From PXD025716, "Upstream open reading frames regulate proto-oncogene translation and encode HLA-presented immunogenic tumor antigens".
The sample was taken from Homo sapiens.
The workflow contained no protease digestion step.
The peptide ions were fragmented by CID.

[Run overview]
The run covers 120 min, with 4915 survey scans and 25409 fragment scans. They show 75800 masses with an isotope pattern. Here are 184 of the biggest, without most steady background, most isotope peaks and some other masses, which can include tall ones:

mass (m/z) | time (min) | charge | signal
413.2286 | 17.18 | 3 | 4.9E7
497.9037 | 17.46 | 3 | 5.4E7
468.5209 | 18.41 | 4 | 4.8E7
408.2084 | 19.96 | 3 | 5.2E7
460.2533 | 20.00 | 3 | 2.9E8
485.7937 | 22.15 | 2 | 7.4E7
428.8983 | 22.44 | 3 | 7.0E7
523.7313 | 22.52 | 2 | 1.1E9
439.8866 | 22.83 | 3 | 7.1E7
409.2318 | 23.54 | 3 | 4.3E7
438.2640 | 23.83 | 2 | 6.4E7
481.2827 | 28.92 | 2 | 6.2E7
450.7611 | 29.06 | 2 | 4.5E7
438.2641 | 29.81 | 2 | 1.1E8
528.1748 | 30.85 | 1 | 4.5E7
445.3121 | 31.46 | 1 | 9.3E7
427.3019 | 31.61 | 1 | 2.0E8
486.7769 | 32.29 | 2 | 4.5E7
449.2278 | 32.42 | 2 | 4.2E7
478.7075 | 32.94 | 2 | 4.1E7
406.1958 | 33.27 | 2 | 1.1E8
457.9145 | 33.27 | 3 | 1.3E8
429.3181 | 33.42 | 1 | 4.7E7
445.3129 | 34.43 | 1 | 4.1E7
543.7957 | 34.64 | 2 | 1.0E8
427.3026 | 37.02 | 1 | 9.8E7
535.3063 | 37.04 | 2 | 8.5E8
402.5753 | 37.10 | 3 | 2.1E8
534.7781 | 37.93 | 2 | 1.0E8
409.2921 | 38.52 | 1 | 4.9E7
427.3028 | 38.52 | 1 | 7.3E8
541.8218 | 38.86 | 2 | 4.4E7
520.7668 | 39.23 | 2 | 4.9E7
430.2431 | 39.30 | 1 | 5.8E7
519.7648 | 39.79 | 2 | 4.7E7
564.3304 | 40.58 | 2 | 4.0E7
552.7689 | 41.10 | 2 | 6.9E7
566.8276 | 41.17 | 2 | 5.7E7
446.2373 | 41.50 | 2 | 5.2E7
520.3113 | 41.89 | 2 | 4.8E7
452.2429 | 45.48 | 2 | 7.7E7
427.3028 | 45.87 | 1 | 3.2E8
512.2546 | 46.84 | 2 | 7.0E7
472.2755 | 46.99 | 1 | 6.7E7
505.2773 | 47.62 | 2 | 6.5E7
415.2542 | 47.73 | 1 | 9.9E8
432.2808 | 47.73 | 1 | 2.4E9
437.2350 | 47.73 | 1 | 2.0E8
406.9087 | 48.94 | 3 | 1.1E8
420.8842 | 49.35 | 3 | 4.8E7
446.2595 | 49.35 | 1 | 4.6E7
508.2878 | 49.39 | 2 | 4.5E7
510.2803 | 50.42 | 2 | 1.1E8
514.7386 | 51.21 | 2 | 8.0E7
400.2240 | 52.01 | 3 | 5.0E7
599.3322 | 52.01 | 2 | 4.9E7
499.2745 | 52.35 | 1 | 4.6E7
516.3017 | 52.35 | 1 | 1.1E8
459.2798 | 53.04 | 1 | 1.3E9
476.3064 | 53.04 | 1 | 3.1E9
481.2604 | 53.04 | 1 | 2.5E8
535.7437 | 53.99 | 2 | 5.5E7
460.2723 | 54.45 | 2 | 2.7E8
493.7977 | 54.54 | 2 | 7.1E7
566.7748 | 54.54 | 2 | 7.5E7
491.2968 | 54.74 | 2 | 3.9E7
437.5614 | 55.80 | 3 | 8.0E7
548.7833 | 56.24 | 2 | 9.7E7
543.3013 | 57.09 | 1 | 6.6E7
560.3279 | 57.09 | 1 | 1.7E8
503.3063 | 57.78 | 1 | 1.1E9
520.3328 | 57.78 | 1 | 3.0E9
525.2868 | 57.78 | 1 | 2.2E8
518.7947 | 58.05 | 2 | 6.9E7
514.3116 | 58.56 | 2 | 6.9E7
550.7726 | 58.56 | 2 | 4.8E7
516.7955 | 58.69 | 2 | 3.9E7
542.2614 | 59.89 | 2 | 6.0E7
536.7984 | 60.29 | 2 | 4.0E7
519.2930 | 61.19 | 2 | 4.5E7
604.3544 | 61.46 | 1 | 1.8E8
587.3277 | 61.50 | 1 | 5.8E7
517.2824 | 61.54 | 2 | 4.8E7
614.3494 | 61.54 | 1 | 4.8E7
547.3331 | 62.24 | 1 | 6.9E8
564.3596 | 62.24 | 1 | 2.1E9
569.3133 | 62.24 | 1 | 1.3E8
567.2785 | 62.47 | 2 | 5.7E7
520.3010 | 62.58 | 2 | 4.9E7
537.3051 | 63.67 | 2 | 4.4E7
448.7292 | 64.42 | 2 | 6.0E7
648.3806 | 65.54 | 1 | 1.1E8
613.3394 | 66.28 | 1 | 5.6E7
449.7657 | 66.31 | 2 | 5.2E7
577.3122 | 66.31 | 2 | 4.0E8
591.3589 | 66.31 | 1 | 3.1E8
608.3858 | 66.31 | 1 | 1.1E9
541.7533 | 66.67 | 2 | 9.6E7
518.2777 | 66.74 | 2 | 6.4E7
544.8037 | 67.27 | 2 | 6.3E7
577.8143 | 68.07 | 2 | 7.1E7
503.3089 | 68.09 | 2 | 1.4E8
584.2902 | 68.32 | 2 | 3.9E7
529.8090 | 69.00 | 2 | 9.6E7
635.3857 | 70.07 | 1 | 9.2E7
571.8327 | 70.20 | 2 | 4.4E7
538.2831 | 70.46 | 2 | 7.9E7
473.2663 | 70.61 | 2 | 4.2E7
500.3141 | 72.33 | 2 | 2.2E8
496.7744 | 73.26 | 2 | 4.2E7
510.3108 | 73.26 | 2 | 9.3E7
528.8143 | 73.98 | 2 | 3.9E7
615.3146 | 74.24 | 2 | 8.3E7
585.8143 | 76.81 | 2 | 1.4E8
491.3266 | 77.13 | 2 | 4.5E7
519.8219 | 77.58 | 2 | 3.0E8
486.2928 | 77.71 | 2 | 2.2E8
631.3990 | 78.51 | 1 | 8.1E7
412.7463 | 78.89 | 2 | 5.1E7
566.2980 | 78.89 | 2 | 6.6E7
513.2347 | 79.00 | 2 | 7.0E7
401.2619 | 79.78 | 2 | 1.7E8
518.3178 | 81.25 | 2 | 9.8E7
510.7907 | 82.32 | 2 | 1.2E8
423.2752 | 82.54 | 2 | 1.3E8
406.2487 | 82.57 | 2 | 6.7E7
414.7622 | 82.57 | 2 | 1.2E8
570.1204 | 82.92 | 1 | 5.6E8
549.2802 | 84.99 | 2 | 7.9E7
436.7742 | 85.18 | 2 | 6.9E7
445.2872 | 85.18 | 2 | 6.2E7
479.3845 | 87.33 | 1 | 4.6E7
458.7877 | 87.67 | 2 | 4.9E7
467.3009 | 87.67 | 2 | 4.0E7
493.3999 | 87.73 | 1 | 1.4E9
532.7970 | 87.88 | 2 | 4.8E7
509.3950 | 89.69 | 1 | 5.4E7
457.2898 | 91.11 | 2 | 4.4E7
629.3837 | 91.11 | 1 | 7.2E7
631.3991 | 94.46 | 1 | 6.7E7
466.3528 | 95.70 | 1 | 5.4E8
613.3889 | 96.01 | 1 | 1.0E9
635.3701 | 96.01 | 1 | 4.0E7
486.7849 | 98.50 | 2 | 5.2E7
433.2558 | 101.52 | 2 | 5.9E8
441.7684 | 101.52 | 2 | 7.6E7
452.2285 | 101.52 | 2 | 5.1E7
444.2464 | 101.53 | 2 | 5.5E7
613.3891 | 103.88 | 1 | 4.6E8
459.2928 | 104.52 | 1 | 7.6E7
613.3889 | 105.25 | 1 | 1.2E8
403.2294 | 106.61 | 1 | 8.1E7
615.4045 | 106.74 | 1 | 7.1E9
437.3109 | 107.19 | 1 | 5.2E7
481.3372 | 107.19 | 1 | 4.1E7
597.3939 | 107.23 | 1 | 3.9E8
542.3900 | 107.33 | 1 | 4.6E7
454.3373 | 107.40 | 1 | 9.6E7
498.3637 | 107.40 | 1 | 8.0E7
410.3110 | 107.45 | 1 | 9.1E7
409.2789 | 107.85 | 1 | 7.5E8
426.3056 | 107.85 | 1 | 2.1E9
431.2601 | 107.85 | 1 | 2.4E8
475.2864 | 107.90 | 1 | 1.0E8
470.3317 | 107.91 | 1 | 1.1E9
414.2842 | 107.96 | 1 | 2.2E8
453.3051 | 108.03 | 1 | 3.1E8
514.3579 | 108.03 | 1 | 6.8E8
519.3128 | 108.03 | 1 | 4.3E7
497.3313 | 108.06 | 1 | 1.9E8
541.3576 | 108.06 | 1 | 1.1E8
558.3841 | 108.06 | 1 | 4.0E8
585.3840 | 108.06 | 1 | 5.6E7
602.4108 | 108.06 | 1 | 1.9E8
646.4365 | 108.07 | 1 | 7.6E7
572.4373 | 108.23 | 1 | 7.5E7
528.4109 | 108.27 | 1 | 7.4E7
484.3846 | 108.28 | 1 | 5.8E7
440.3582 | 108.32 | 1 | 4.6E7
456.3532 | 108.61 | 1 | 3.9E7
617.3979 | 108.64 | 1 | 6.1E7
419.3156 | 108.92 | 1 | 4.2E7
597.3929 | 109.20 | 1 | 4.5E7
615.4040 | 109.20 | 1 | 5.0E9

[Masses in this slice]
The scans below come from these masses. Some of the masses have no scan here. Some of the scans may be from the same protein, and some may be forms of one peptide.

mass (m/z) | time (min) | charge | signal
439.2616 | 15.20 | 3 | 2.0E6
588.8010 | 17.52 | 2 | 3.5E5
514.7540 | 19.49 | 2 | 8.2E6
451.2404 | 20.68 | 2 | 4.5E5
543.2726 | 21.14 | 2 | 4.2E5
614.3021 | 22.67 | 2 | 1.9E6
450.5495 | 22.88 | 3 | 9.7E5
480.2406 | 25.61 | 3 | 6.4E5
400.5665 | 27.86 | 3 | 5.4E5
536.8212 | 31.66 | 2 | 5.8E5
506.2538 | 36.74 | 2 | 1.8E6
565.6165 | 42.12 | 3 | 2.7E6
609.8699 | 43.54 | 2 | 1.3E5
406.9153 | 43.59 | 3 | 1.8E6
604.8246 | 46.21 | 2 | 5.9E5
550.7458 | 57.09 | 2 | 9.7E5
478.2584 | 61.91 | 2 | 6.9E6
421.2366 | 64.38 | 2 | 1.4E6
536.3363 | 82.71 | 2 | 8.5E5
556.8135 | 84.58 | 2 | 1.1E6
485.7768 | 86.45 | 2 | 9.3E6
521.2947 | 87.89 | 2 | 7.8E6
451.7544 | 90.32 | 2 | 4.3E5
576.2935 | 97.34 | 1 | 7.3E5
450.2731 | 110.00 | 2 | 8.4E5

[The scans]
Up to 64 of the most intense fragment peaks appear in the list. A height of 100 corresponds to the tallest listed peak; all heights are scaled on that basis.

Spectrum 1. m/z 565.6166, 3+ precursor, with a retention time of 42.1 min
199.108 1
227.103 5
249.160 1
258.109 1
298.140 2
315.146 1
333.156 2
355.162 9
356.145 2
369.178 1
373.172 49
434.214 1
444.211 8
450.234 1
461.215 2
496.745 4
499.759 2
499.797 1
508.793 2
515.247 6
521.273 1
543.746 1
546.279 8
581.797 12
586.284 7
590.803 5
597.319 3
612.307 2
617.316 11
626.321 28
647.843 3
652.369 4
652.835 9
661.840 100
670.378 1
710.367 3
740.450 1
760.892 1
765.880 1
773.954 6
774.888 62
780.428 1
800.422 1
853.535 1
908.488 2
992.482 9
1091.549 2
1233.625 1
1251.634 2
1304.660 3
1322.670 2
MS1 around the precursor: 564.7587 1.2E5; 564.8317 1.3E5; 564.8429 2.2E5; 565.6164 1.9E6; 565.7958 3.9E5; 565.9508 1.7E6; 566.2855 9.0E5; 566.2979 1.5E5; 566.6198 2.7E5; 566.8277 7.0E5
Ion assignments: y3 +PEQ at 373.17, y4 +A at 444.21, y5 +A at 515.25, y6 +A at 586.28, b2 +EP at 227.10, b11^2 at 590.80, b12 +A at 1251.63, b12^2 at 626.32, b13 +A at 1322.67, b13^2 at 661.84, b14^2 +P at 710.37, b15^2 +E at 774.89, y2-H2O at 258.11, y3-H2O at 355.16, y3-NH3 at 356.15, b4-H2O at 450.23, b5-H2O at 521.27, b9-H2O at 992.48, b9-H2O^2 at 496.75, b10-H2O at 1091.55, b10-H2O^2 at 546.28, b11-H2O^2 at 581.80, b12-H2O at 1233.63, b12-H2O^2 at 617.32, b13-H2O at 1304.66, b13-H2O^2 at 652.84, b15-H2O^2 at 765.88, a2 at 199.11, internal APE at 298.14, internal AAPE at 369.18
Hits: {"EPLQARADEVAAAPEQ": 0.90}
Source protein: Neutrophil defensin 3 (DEFA3, P59666) (or a close relative)

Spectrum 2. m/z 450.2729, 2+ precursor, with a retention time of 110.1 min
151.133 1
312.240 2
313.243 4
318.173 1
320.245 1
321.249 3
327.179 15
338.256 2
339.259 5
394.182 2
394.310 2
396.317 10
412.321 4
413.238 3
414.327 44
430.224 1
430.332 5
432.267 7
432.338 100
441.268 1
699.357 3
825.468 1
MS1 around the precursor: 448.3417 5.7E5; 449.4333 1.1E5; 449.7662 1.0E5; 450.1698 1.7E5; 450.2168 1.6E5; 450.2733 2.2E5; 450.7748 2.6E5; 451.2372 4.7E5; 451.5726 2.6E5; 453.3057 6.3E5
Ion assignments: -
Hits: not identified

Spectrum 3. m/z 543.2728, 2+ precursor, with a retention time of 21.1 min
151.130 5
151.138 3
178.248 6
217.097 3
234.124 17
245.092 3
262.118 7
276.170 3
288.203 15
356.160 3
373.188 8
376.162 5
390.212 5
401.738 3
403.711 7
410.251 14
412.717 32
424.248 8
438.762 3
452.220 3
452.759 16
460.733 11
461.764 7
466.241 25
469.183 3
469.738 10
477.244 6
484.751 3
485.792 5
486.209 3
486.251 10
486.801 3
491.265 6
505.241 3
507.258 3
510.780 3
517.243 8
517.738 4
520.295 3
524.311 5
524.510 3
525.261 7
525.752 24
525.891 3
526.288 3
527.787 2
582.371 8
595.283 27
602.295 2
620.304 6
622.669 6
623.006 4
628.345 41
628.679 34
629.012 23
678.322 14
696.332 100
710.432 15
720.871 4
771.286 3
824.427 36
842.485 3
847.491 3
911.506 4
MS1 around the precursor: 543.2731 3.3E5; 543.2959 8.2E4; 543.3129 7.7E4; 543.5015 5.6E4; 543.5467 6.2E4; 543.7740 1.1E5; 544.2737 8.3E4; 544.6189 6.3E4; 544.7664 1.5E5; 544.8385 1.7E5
Ion assignments: y4 at 466.24, y5 +E at 595.28, y6 +T at 696.33, y7 +K at 824.43, y7^2 at 412.72, y8^2 +F at 486.25, b2 +NF at 262.12, b3 +K at 390.21, b4 +T at 491.27, b5 +E at 620.30, b8^2 +GSR at 460.73, y6-H2O at 678.32, y7-H2O^2 at 403.71, y8-H2O^2 at 477.24, b2-NH3 at 245.09, b3-NH3 at 373.19, b5-H2O at 602.30, b8-NH3^2 at 452.22, a2 at 234.12, internal FK at 276.17
Hits: {"NFKTEGSRF": 0.99}
Source protein: GTPase IMAP family member 8 (GIMAP8, Q8ND71)

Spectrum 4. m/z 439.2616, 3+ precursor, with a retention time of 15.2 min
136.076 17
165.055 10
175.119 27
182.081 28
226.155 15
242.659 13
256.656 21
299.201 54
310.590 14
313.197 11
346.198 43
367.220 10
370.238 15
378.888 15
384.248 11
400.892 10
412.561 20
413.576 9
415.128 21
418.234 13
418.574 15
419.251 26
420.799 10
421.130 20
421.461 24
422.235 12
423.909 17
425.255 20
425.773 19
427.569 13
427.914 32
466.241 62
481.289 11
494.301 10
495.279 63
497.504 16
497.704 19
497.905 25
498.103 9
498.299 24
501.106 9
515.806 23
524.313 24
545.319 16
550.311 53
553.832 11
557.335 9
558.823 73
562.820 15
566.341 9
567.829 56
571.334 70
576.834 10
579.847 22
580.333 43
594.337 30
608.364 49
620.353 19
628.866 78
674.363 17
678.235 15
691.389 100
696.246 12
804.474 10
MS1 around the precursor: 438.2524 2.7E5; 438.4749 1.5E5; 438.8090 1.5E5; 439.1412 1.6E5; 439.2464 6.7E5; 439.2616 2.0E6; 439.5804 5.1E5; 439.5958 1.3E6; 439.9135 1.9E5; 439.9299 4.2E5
Ion assignments: y1 +R at 175.12, y3 +YQ at 466.24, y4 +K at 594.34, y5 +P at 691.39, y5^2 at 346.20, y6 +L at 804.47, b3 +RRA at 384.25, b4^2 +Q at 256.66, b5^2 +L at 313.20, b7^2 +PK at 425.77, b9^2 +YQ at 571.33, y5-NH3 at 674.36, b3-NH3 at 367.22, b4-NH3 at 495.28, b5-NH3 at 608.36, b8-H2O^2 at 498.30, b9-NH3^2 at 562.82, internal PK at 226.16, immonium Y at 136.08
Hits: {"RRAQLPKYQR": 0.99}
Source protein: BUB3-interacting and GLEBS motif-containing protein ZNF207 (ZNF207, O43670)

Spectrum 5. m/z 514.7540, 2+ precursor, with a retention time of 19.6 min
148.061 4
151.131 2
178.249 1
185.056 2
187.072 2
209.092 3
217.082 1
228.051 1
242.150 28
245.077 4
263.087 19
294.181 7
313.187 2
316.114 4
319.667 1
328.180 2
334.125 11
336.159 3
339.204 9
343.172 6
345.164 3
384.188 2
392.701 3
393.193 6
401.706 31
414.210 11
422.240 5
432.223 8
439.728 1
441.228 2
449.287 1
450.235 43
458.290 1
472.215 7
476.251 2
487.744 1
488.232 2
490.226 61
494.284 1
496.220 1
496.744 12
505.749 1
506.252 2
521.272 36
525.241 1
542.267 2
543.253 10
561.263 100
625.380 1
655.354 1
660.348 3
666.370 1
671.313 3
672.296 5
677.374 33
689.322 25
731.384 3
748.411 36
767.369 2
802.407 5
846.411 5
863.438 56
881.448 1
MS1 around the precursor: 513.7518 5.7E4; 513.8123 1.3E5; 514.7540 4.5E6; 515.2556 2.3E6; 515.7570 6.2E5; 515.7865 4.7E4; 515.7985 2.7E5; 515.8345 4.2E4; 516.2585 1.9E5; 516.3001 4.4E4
Ion assignments: y1 +E at 148.06, y2 +D at 263.09, y3 +A at 334.13, y4 +R at 490.23, y5 +A at 561.26, y6 +Q at 689.32, y6^2 at 345.16, y7 +L at 802.41, y7^2 at 401.71, y8^2 +P at 450.24, b8 at 881.45, b8^2 at 441.23, y2-H2O at 245.08, y3-H2O at 316.11, y4-H2O at 472.22, y5-H2O at 543.25, y6-H2O at 671.31, y6-NH3 at 672.30, y6-H2O^2 at 336.16, y7-H2O^2 at 392.70, y7-NH3^2 at 393.19, b2-H2O at 209.09, b5-H2O at 521.27, b6-H2O at 677.37, b7-H2O at 748.41, b8-H2O at 863.44, b8-H2O^2 at 432.22, precursor-H2O^2 at 505.75, internal AD at 187.07, internal LQ at 242.15, internal LQA at 313.19, internal PLQ at 339.20, internal RAD at 343.17, internal ARAD at 414.21
Hits: {"EPLQARADE": 0.99}
Source protein: Neutrophil defensin 3 (DEFA3, P59666) (or a close relative)

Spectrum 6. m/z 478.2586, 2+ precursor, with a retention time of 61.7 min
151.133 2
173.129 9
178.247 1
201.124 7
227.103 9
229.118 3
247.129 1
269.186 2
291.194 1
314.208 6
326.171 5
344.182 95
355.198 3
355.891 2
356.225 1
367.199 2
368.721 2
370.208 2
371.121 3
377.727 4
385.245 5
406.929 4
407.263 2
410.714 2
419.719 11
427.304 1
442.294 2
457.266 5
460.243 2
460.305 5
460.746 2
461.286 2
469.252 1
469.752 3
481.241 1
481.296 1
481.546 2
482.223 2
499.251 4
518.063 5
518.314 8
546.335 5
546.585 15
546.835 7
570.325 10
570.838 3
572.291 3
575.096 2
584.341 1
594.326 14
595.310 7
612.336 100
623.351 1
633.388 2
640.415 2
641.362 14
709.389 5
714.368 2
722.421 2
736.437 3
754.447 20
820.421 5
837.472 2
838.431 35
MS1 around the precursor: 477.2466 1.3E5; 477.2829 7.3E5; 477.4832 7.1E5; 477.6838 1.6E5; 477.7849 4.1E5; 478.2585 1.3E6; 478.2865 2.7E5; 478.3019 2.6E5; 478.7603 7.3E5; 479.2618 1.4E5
Ion assignments: y2 +EV at 247.13, y3 +P at 344.18, y4 +I at 457.27, y5 +D at 572.29, y7 +AA at 714.37, b5 at 499.25, b6 +I at 612.34, b7 +P at 709.39, b8 +E at 838.43, y2-H2O at 229.12, y3-H2O at 326.17, b4-NH3 at 367.20, b5-H2O at 481.24, b5-NH3 at 482.22, b6-H2O at 594.33, b6-NH3 at 595.31, b8-H2O at 820.42, a6 at 584.34, precursor-H2O^2 at 469.25, internal PE at 227.10
Hits: {"QIAADIPEV": 0.99}
Source protein: Neutrophil defensin 3 (DEFA3, P59666) (or a close relative)

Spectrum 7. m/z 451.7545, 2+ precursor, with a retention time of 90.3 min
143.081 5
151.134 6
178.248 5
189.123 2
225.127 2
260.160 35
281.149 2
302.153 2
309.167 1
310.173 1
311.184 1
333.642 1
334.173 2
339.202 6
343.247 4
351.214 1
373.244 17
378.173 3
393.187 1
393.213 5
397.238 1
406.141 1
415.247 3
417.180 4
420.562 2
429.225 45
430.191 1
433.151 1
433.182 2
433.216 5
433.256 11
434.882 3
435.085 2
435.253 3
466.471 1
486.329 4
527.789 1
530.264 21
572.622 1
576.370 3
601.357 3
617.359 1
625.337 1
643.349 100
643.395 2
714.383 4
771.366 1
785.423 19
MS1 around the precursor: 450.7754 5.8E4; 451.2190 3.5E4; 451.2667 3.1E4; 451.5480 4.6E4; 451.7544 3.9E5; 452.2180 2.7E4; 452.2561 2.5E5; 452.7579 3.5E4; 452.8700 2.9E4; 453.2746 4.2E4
Ion assignments: y2 +AV at 189.12, y3 +A at 260.16, y4 +I at 373.24, y5 +L at 486.33, y6 +D at 601.36, b3 +GMI at 302.15, b4 +D at 417.18, b5 +L at 530.26, b6 +I at 643.35, b7 +A at 714.38, b8 +A at 785.42, b6-H2O at 625.34, internal AA at 143.08
Hits: {"GMIDLIAAV": 0.99}
Source protein: Receptor-type tyrosine-protein phosphatase epsilon (PTPRE, P23469)

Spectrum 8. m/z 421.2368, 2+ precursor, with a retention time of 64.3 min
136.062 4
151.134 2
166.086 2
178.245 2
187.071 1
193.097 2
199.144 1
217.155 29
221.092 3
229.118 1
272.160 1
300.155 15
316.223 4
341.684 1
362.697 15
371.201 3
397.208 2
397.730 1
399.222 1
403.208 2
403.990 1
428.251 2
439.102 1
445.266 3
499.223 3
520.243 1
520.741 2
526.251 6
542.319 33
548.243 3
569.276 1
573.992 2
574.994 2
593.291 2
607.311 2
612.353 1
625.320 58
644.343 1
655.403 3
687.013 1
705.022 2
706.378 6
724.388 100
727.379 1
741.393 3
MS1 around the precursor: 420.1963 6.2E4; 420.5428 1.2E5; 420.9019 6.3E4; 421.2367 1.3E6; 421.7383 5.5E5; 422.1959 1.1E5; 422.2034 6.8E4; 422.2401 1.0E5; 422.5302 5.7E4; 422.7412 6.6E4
Ion assignments: y2 +VV at 217.16, y3 +V at 316.22, y4 +E at 445.27, y5 +P at 542.32, y6 +I at 655.40, b2 +AD at 187.07, b3 +I at 300.16, b4 +P at 397.21, b5 +E at 526.25, b6 +V at 625.32, b7 +V at 724.39, y2-H2O at 199.14, b6-H2O at 607.31, b7-H2O at 706.38, a3 at 272.16, internal DI at 229.12
Hits: {"ADIPEVVV": 0.99}
Source protein: Neutrophil defensin 3 (DEFA3, P59666) (or a close relative)

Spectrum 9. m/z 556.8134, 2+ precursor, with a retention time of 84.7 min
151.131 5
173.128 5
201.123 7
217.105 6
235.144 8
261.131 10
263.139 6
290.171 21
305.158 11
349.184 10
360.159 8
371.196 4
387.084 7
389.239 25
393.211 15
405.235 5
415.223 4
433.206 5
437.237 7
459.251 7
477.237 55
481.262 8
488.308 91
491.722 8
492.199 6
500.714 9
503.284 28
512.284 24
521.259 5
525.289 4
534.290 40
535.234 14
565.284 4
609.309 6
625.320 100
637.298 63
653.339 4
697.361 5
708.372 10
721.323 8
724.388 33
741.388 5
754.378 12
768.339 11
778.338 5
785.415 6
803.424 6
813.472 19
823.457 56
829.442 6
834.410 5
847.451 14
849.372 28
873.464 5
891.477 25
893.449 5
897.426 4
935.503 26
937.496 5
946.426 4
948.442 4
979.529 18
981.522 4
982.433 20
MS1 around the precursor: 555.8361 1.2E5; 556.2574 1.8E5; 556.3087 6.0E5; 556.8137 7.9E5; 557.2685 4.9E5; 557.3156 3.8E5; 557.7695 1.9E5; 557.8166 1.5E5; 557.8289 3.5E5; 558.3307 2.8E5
Compared with scan 8, this peptide measures about 271.15 Da heavier. Recurring here: scan 8's b6 and b7. Shifted by that mass: scan 8's y2 to 488.31 (y5 here), y5 to 813.47 (y8 here).
Ion assignments: y3 +SLA at 290.17, y4 +V at 389.24, y5 +V at 488.31, y8 +PEV at 813.47, b6 at 625.32, b7 +V at 724.39, b8 +V at 823.46
Hits: {"ADIPEVVVSLA": 0.90}
Source protein: Neutrophil defensin 3 (DEFA3, P59666) (or a close relative)
Probably co-isolated: TYPAGFMDVI/2 at m/z 557.27, with b4 at 433.21, y4 at 477.24, b6 at 637.30, b7 at 768.34, b9 at 982.43

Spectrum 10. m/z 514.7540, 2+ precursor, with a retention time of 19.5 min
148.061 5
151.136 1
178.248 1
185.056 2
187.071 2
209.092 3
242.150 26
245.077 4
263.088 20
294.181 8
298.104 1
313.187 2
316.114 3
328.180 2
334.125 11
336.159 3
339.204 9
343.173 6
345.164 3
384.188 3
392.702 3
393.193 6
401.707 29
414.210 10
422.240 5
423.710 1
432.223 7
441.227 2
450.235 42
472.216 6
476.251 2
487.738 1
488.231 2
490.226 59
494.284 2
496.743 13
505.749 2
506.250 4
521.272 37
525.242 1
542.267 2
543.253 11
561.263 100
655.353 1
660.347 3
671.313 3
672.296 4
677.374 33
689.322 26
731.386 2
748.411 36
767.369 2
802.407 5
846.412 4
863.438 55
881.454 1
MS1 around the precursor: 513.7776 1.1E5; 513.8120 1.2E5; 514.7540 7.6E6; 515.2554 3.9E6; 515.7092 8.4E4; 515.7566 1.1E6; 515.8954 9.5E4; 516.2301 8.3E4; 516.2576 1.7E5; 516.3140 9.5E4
The same precursor as scan 5 and at about the same time. The peaks in common include that scan's y3, y4, y5, y6, y6^2, y7, y7^2 and y8^2.
Ion assignments: y1 +E at 148.06, y2 +D at 263.09, y3 +A at 334.13, y4 +R at 490.23, y5 +A at 561.26, y6 +Q at 689.32, y6^2 at 345.16, y7 +L at 802.41, y7^2 at 401.71, y8^2 +P at 450.24, b8 at 881.45, b8^2 at 441.23, y2-H2O at 245.08, y3-H2O at 316.11, y4-H2O at 472.22, y5-H2O at 543.25, y6-H2O at 671.31, y6-NH3 at 672.30, y6-H2O^2 at 336.16, y7-H2O^2 at 392.70, y7-NH3^2 at 393.19, b2-H2O at 209.09, b5-H2O at 521.27, b6-H2O at 677.37, b7-H2O at 748.41, b8-H2O at 863.44, b8-H2O^2 at 432.22, precursor-H2O^2 at 505.75, internal AD at 187.07, internal LQ at 242.15, internal LQA at 313.19, internal PLQ at 339.20, internal RAD at 343.17, internal ARAD at 414.21
Hits: {"EPLQARADE": 0.99}
Source protein: Neutrophil defensin 3 (DEFA3, P59666) (or a close relative)

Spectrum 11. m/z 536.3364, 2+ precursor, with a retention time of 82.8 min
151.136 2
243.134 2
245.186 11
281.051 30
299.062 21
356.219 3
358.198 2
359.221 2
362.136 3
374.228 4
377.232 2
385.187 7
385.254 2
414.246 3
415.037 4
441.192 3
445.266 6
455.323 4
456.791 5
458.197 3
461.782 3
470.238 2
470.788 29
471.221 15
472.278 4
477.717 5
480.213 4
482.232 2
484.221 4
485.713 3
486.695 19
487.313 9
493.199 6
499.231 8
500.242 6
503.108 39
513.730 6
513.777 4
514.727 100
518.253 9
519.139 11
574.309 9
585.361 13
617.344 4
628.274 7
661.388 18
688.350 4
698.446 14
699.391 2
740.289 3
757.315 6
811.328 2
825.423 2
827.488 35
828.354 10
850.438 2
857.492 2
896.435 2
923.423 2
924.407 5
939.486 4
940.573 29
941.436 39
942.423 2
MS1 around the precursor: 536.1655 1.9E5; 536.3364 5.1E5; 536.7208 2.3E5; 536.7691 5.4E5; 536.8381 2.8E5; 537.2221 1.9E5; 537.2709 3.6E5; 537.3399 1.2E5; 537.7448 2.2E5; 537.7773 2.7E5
Ion assignments: y2 +LL at 245.19, y3 +E at 374.23, y4 +L at 487.31, b4 at 472.28, b5 +I at 585.36, b6 +L at 698.45, b7 +E at 827.49, b7^2 at 414.25, b8 +L at 940.57, b8^2 at 470.79, y3-H2O at 356.22, b8-H2O^2 at 461.78
Hits: {"KLTEILELL": 0.45, "ILKETIEIL": 0.25, "ITKELIEII": 0.25}
Another sequence also explains some of the peaks.
Source protein: Coiled-coil domain-containing protein 93 (CCDC93, Q567U6), if the peptide is right

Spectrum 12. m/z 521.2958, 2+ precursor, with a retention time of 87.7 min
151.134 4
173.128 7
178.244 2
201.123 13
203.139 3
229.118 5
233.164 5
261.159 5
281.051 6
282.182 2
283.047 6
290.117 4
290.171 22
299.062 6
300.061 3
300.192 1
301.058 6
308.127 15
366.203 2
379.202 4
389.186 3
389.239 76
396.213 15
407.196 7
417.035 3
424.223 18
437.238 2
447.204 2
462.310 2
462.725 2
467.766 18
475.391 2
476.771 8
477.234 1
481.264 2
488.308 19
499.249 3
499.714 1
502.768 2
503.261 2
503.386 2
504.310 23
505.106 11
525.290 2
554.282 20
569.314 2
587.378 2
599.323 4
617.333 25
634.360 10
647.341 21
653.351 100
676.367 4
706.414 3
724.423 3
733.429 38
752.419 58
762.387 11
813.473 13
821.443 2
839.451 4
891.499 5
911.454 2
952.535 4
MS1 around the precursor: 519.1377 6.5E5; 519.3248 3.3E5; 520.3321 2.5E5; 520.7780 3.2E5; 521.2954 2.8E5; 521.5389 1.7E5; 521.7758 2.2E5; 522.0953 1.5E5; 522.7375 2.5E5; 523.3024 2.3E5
Against scan 9, this peptide measures about 71.04 Da lighter. The peaks in common include that scan's y3, y4, y5 and y8. Moved by the same mass: scan 9's b6 to 554.28 (b5 here), b7 to 653.35 (b6 here), b8 to 752.42 (b7 here).
Ion assignments: y2 +LA at 203.14, y3 +S at 290.17, y4 +V at 389.24, y5 +V at 488.31, y6 +V at 587.38, y8 +PE at 813.47, b2 +DI at 229.12, b5 +PEV at 554.28, b6 +V at 653.35, b7 +V at 752.42, b8 +S at 839.45, b9 +L at 952.54, b8-H2O at 821.44, a2 at 201.12, a7 at 724.42, internal VSL-H2O at 282.18, internal VSL at 300.19
Hits: {"DIPEVVVSLA": 0.99}
Source protein: Neutrophil defensin 3 (DEFA3, P59666) (or a close relative)

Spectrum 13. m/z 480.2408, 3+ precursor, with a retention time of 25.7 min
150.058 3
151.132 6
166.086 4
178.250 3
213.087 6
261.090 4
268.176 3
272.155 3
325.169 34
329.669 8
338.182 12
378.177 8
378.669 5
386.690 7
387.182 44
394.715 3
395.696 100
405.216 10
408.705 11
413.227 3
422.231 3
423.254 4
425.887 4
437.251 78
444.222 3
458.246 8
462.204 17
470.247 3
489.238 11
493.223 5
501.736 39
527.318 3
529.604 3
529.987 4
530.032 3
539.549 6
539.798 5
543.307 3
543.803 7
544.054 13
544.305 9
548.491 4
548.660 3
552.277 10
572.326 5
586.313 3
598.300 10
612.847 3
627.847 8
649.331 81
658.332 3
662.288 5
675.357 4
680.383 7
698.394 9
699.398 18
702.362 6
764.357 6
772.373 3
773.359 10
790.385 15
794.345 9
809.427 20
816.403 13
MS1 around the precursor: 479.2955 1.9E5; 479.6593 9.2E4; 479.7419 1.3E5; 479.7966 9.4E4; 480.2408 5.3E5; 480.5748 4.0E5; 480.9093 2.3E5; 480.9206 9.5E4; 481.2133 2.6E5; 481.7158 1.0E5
Ion assignments: y2 +RY at 338.18, y3 +V at 437.25, y4 +D at 552.28, y5 +P at 649.33, y5^2 at 325.17, y6 +D at 764.36, b5 at 675.36, b6 +D at 790.39, b6^2 at 395.70, b7^2 +P at 444.22, b8^2 +D at 501.74, b2-NH3 at 268.18, b4-NH3 at 543.31, b4-NH3^2 at 272.16, b5-NH3 at 658.33, b5-NH3^2 at 329.67, b6-H2O at 772.37, b6-NH3 at 773.36, b6-H2O^2 at 386.69, b6-NH3^2 at 387.18, b8-NH3^2 at 493.22, internal DP at 213.09
Hits: {"KRFQDDPDVRY": 0.99}
Source protein: Ras GTPase-activating protein 3 (RASA3, Q14644)

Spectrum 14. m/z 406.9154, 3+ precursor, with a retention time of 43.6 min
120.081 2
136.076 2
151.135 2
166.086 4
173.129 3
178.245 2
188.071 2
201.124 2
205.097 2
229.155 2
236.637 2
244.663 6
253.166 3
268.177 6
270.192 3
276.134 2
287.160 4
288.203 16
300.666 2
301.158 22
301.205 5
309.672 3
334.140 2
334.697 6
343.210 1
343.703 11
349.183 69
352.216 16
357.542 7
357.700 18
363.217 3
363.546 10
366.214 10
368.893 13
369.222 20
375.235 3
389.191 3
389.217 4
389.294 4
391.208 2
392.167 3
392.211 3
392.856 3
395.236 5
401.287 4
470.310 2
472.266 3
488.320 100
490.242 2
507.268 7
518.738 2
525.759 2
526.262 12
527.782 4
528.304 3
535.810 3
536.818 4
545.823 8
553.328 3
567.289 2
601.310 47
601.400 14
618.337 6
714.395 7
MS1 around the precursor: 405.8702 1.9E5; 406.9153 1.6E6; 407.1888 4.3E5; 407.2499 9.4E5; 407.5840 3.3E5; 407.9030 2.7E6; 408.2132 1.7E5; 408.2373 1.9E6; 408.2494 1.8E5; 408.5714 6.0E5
Ion assignments: y2 +RL at 288.20, y3 +L at 401.29, y4 +S at 488.32, y4^2 at 244.66, y5 +I at 601.40, y5^2 at 301.21, y9^2 at 545.82, b5 at 618.34, b5^2 at 309.67, b6^2 +I at 366.21, y2-H2O at 270.19, y4-H2O at 470.31, y9-H2O^2 at 536.82, b2-NH3 at 268.18, b4-NH3 at 472.27, b4-NH3^2 at 236.64, b5-NH3 at 601.31, b5-H2O^2 at 300.67, b5-NH3^2 at 301.16, b6-NH3 at 714.40, b6-NH3^2 at 357.70, b9-NH3^2 at 535.81, internal IS-CO at 173.13, internal IS at 201.12, internal FG at 205.10, internal FGE at 334.14, internal RFGE at 490.24, immonium F at 120.08
Hits: {"KRFGEISLRL": 0.99}
Source protein: Putative RNA-binding protein 15B (RBM15B, Q8NDT2)

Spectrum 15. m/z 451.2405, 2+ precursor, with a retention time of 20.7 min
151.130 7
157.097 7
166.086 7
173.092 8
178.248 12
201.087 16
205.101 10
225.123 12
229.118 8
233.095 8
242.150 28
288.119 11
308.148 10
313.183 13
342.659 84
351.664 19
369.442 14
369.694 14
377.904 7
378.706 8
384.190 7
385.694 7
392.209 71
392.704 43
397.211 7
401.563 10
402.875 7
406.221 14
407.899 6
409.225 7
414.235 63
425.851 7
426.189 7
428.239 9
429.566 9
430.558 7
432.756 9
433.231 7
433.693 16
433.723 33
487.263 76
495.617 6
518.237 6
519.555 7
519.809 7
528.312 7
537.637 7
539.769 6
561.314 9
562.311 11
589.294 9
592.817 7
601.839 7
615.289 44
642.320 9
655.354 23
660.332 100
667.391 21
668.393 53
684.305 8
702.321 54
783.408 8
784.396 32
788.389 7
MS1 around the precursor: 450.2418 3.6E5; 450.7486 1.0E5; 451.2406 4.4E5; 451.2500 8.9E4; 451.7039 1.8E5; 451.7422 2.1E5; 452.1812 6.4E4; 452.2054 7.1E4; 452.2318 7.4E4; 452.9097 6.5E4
Ion assignments: y5 at 589.29, y6 +A at 660.33, y7 +Q at 788.39, b2 +LQ at 242.15, b6 at 655.35, b7 +E at 784.40, b7^2 at 392.70, y2-H2O at 229.12, y6-H2O at 642.32, y7-H2O^2 at 385.69, b2-NH3 at 225.12, b7-NH3^2 at 384.19
Hits: {"LQARADEV": 0.99}
Source protein: Neutrophil defensin 3 (DEFA3, P59666) (or a close relative)
Probably co-isolated: AESPAGHSF/2 at m/z 451.70, with y1 at 166.09, b2 at 201.09, b3 at 288.12, y5 at 518.24, y6 at 615.29, y7 at 702.32

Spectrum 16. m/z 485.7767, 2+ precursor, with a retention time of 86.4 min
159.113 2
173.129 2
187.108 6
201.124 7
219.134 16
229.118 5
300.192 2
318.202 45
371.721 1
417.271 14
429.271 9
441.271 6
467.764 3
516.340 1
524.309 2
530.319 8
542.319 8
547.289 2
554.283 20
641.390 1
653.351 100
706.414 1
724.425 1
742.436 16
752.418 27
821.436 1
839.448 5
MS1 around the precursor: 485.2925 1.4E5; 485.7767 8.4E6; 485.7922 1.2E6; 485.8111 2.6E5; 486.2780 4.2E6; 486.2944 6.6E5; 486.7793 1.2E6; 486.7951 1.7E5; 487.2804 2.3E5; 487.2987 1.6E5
Compared with scan 12, the neutral mass is about 71.04 Da lighter. The peaks in common include scan 12's b2, b5, b6, b7 and b8. Shifted by that mass: that scan's y3 to 219.13 (y2 here), y4 to 318.20 (y3 here), y5 to 417.27 (y4 here), y6 to 516.34 (y5 here), y8 to 742.44 (y7 here).
Ion assignments: y2 +SL at 219.13, y3 +V at 318.20, y4 +V at 417.27, y5 +V at 516.34, y7 +PE at 742.44, b2 +DI at 229.12, b5 +PEV at 554.28, b6 +V at 653.35, b7 +V at 752.42, b8 +S at 839.45, y3-H2O at 300.19, y7-H2O at 724.43, b8-H2O at 821.44, a2 at 201.12, internal VS-CO at 159.11, internal VS at 187.11, internal PEVVV at 524.31
Hits: {"DIPEVVVSL": 0.99}
Source protein: Neutrophil defensin 3 (DEFA3, P59666) (or a close relative)

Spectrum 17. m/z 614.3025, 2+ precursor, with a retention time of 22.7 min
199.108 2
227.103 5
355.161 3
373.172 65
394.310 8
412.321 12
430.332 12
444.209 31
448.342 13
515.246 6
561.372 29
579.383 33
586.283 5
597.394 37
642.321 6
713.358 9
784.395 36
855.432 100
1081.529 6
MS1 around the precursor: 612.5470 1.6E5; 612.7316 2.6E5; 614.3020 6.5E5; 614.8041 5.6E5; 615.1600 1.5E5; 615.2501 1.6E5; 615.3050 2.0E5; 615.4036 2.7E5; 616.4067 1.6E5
Relative to scan 1, this peptide measures about 467.24 Da lighter. The peaks in common include scan 1's y3, y4, y5 and y6. Moved by the same mass: scan 1's b12 to 784.40 (b8 here), b13 to 855.43 (b9 here).
Ion assignments: y3 +PEQ at 373.17, y4 +A at 444.21, y5 +A at 515.25, y6 +A at 586.28, b6 at 642.32, b7 +A at 713.36, b8 +A at 784.40, b9 +A at 855.43, b11 +PE at 1081.53, y3-H2O at 355.16, internal PE-CO at 199.11, internal PE at 227.10
Hits: {"ARADEVAAAPEQ": 0.90}
Source protein: Neutrophil defensin 3 (DEFA3, P59666) (or a close relative)

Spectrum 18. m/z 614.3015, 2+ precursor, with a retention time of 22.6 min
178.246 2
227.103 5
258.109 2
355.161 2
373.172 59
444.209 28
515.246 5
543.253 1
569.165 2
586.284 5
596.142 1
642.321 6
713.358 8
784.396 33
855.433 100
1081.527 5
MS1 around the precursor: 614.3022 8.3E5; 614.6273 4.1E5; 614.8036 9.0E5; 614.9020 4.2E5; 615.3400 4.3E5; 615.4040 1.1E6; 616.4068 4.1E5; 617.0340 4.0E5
Same precursor as scan 17 and at about the same time. The peaks in common include that scan's b7, b8, b9, b11, y3, y4, y5 and y6.
Ion assignments: y3 +PEQ at 373.17, y4 +A at 444.21, y5 +A at 515.25, y6 +A at 586.28, b5 at 543.25, b6 +V at 642.32, b7 +A at 713.36, b8 +A at 784.40, b9 +A at 855.43, b11 +PE at 1081.53, y2-H2O at 258.11, y3-H2O at 355.16, internal PE at 227.10
Hits: {"ARADEVAAAPEQ": 0.99}
Source protein: Neutrophil defensin 3 (DEFA3, P59666) (or a close relative)

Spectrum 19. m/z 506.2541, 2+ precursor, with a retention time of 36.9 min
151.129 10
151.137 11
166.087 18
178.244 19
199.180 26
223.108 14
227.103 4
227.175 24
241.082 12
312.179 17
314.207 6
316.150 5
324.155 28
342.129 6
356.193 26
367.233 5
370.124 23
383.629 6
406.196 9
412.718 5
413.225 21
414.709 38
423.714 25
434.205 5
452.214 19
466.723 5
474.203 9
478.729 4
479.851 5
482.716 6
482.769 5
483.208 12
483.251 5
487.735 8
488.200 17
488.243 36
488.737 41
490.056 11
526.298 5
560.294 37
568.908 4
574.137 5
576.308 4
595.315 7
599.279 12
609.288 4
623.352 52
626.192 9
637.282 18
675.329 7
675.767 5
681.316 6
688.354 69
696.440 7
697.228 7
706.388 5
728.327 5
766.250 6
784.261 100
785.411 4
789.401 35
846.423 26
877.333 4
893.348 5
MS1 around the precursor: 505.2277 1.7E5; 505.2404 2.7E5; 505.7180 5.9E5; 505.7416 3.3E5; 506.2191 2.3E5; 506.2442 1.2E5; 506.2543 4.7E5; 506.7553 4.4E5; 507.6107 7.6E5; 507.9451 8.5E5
Ion assignments: y1 +F at 166.09, y2 +G at 223.11, y3 +T at 324.16, y4 +Q at 452.21, y5 +F at 599.28, b4 at 413.23, b5 +F at 560.29, b6 +Q at 688.35, b7 +T at 789.40, b8 +G at 846.42, b8^2 at 423.71, y4-H2O at 434.21, b8-H2O^2 at 414.71
Hits: {"GRQAFQTGF": 0.99}
Source protein: GTPase IMAP family member 8 (GIMAP8, Q8ND71)

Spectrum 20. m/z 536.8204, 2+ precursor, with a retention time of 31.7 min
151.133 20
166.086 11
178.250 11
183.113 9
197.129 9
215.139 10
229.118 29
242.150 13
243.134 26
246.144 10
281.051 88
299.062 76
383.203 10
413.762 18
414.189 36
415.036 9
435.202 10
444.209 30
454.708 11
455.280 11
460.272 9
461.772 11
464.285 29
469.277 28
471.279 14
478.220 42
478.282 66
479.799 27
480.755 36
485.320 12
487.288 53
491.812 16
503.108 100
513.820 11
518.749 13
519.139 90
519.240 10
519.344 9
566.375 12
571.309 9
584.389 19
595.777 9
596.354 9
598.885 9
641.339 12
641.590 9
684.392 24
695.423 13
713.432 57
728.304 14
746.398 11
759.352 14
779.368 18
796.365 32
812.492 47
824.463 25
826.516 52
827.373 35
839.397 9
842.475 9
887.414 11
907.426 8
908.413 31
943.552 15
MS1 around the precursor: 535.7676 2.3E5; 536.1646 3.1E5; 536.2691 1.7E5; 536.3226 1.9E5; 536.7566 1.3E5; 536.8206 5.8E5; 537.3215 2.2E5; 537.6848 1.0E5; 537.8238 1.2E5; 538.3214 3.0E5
Ion assignments: b4 at 485.32, b5 +V at 584.39, b6 +E at 713.43, b7 +L at 826.52, b7^2 at 413.76, b8^2 +E at 478.28, y2-H2O at 229.12, y8-H2O^2 at 471.28, b5-H2O at 566.38, b6-H2O at 695.42, b8-H2O^2 at 469.28
Hits: {"IRSKVELEV": 0.99}
Source protein: Integrin beta-3 (ITGB3, P05106)

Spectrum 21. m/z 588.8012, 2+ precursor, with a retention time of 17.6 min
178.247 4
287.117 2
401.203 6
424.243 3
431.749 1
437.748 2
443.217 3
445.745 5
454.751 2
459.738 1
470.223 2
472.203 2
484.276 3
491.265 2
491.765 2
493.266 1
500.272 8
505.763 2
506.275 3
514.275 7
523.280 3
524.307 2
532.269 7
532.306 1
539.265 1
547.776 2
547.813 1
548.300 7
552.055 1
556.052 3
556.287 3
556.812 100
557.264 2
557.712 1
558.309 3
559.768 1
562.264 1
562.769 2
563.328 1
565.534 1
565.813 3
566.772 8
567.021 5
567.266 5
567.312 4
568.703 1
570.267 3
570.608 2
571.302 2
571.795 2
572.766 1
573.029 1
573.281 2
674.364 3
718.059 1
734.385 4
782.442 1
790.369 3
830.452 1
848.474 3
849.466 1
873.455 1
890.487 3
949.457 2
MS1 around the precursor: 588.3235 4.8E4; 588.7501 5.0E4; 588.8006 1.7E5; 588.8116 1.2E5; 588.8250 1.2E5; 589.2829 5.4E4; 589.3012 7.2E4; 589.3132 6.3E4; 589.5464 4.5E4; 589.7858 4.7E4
Ion assignments: y2 +HM at 287.12, y3 +R at 443.22, y7 at 949.46, b6 at 734.39, b7 +R at 890.49, b7^2 at 445.75, b8^2 +H at 514.28, b7-NH3 at 873.46, b8-NH3^2 at 505.76
Hits: {"ARTYLERHM": 0.90}
Source protein: Proteasome subunit alpha type-1 (PSMA1, P25786)

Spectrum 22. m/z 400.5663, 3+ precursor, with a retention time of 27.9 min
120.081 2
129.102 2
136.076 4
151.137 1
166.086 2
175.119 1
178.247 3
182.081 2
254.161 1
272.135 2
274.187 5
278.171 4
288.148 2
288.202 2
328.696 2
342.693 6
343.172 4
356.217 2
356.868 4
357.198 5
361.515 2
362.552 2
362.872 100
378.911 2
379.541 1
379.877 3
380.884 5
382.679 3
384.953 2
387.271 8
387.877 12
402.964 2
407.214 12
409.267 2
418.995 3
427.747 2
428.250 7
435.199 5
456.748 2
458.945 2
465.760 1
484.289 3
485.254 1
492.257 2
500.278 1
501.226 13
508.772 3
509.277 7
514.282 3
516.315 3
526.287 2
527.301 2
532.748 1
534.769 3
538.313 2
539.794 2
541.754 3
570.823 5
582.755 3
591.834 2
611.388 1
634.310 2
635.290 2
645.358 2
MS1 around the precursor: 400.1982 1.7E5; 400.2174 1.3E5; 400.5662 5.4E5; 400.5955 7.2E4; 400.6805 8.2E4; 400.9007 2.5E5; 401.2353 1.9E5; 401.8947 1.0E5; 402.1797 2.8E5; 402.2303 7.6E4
Ion assignments: y2 +RL at 288.20, y3 +V at 387.27, y4 +E at 516.32, y5 +E at 645.36, b4^2 at 278.17, b5^2 +E at 342.69, b6^2 +E at 407.21, b7^2 +V at 456.75, b3-NH3 at 409.27, b4-NH3 at 538.31, b8-NH3^2 at 526.29
Hits: {"RRLEEEVRL": 0.90}
Source protein: Coiled-coil alpha-helical rod protein 1 (CCHCR1, Q8TD31)

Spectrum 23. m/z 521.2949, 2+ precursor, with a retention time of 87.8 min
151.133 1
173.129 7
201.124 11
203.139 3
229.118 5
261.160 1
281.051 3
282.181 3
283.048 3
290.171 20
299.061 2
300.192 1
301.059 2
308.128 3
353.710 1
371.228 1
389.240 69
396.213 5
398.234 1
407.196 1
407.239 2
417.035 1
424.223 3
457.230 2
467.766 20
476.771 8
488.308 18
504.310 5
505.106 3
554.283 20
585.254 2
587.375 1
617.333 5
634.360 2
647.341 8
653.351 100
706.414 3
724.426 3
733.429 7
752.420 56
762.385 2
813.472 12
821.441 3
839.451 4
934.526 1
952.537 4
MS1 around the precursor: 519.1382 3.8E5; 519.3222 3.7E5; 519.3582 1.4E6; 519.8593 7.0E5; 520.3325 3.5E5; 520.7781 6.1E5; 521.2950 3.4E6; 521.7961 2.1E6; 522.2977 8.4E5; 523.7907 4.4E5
Same precursor as scan 12 and at about the same time. Recurring here: that scan's b8, b9, y2, y3, y4, y5, y6 and y8.
Ion assignments: y2 +LA at 203.14, y3 +S at 290.17, y4 +V at 389.24, y5 +V at 488.31, y6 +V at 587.38, y8 +PE at 813.47, b2 +DI at 229.12, b5 +PEV at 554.28, b6 +V at 653.35, b7 +V at 752.42, b8 +S at 839.45, b9 +L at 952.54, y4-H2O at 371.23, b8-H2O at 821.44, b9-H2O at 934.53, a2 at 201.12, a7 at 724.43, internal VSL-H2O at 282.18, internal VSL at 300.19
Hits: {"DIPEVVVSLA": 0.99}
Source protein: Neutrophil defensin 3 (DEFA3, P59666) (or a close relative)

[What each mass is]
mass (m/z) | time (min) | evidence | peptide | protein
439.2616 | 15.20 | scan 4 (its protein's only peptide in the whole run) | RRAQLPKYQR | ZNF207 (rests on one peptide)
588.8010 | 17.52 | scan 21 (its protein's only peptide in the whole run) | ARTYLERHM | PSMA1 (rests on one peptide)
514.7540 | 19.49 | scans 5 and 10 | EPLQARADE | DEFA3 (or a close relative)
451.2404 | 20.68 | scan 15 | LQARADEV | DEFA3 (or a close relative)
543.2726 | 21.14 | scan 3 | NFKTEGSRF | GIMAP8
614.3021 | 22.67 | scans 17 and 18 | ARADEVAAAPEQ | DEFA3 (or a close relative)
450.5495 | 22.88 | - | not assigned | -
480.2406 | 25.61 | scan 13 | KRFQDDPDVRY | RASA3
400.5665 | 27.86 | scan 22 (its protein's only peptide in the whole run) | RRLEEEVRL | CCHCR1 (rests on one peptide)
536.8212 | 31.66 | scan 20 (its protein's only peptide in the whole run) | IRSKVELEV | ITGB3 (rests on one peptide)
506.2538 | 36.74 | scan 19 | GRQAFQTGF | GIMAP8
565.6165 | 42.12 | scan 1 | EPLQARADEVAAAPEQ | DEFA3 (or a close relative)
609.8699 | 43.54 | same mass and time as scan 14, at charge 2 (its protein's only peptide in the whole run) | KRFGEISLRL | RBM15B (rests on one peptide)
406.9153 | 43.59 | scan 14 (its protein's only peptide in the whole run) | KRFGEISLRL | RBM15B (rests on one peptide)
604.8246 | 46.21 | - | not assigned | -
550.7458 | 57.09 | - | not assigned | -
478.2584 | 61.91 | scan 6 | QIAADIPEV | DEFA3 (or a close relative)
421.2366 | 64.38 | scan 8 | ADIPEVVV | DEFA3 (or a close relative)
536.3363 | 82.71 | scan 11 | KLTEILELL (only a guess) | CCDC93, if the peptide is right
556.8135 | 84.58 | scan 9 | ADIPEVVVSLA | DEFA3 (or a close relative)
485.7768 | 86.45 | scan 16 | DIPEVVVSL | DEFA3 (or a close relative)
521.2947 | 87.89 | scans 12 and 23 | DIPEVVVSLA | DEFA3 (or a close relative)
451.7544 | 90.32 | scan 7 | GMIDLIAAV | PTPRE
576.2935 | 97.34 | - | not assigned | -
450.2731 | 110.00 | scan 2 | not assigned | -

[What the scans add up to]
- Scans 1, 5, 6, 8, 9, 10, 12, 15, 16, 17, 18 and 23: 9 peptides of Neutrophil defensin 3 (DEFA3, P59666). These scans cover residues 20-48 of its 94 residues. Each could also come from a close relative.
- Scans 3 and 19: 2 peptides of GTPase IMAP family member 8 (GIMAP8, Q8ND71). These scans cover residues 203-211 and 269-277 of its 665 residues.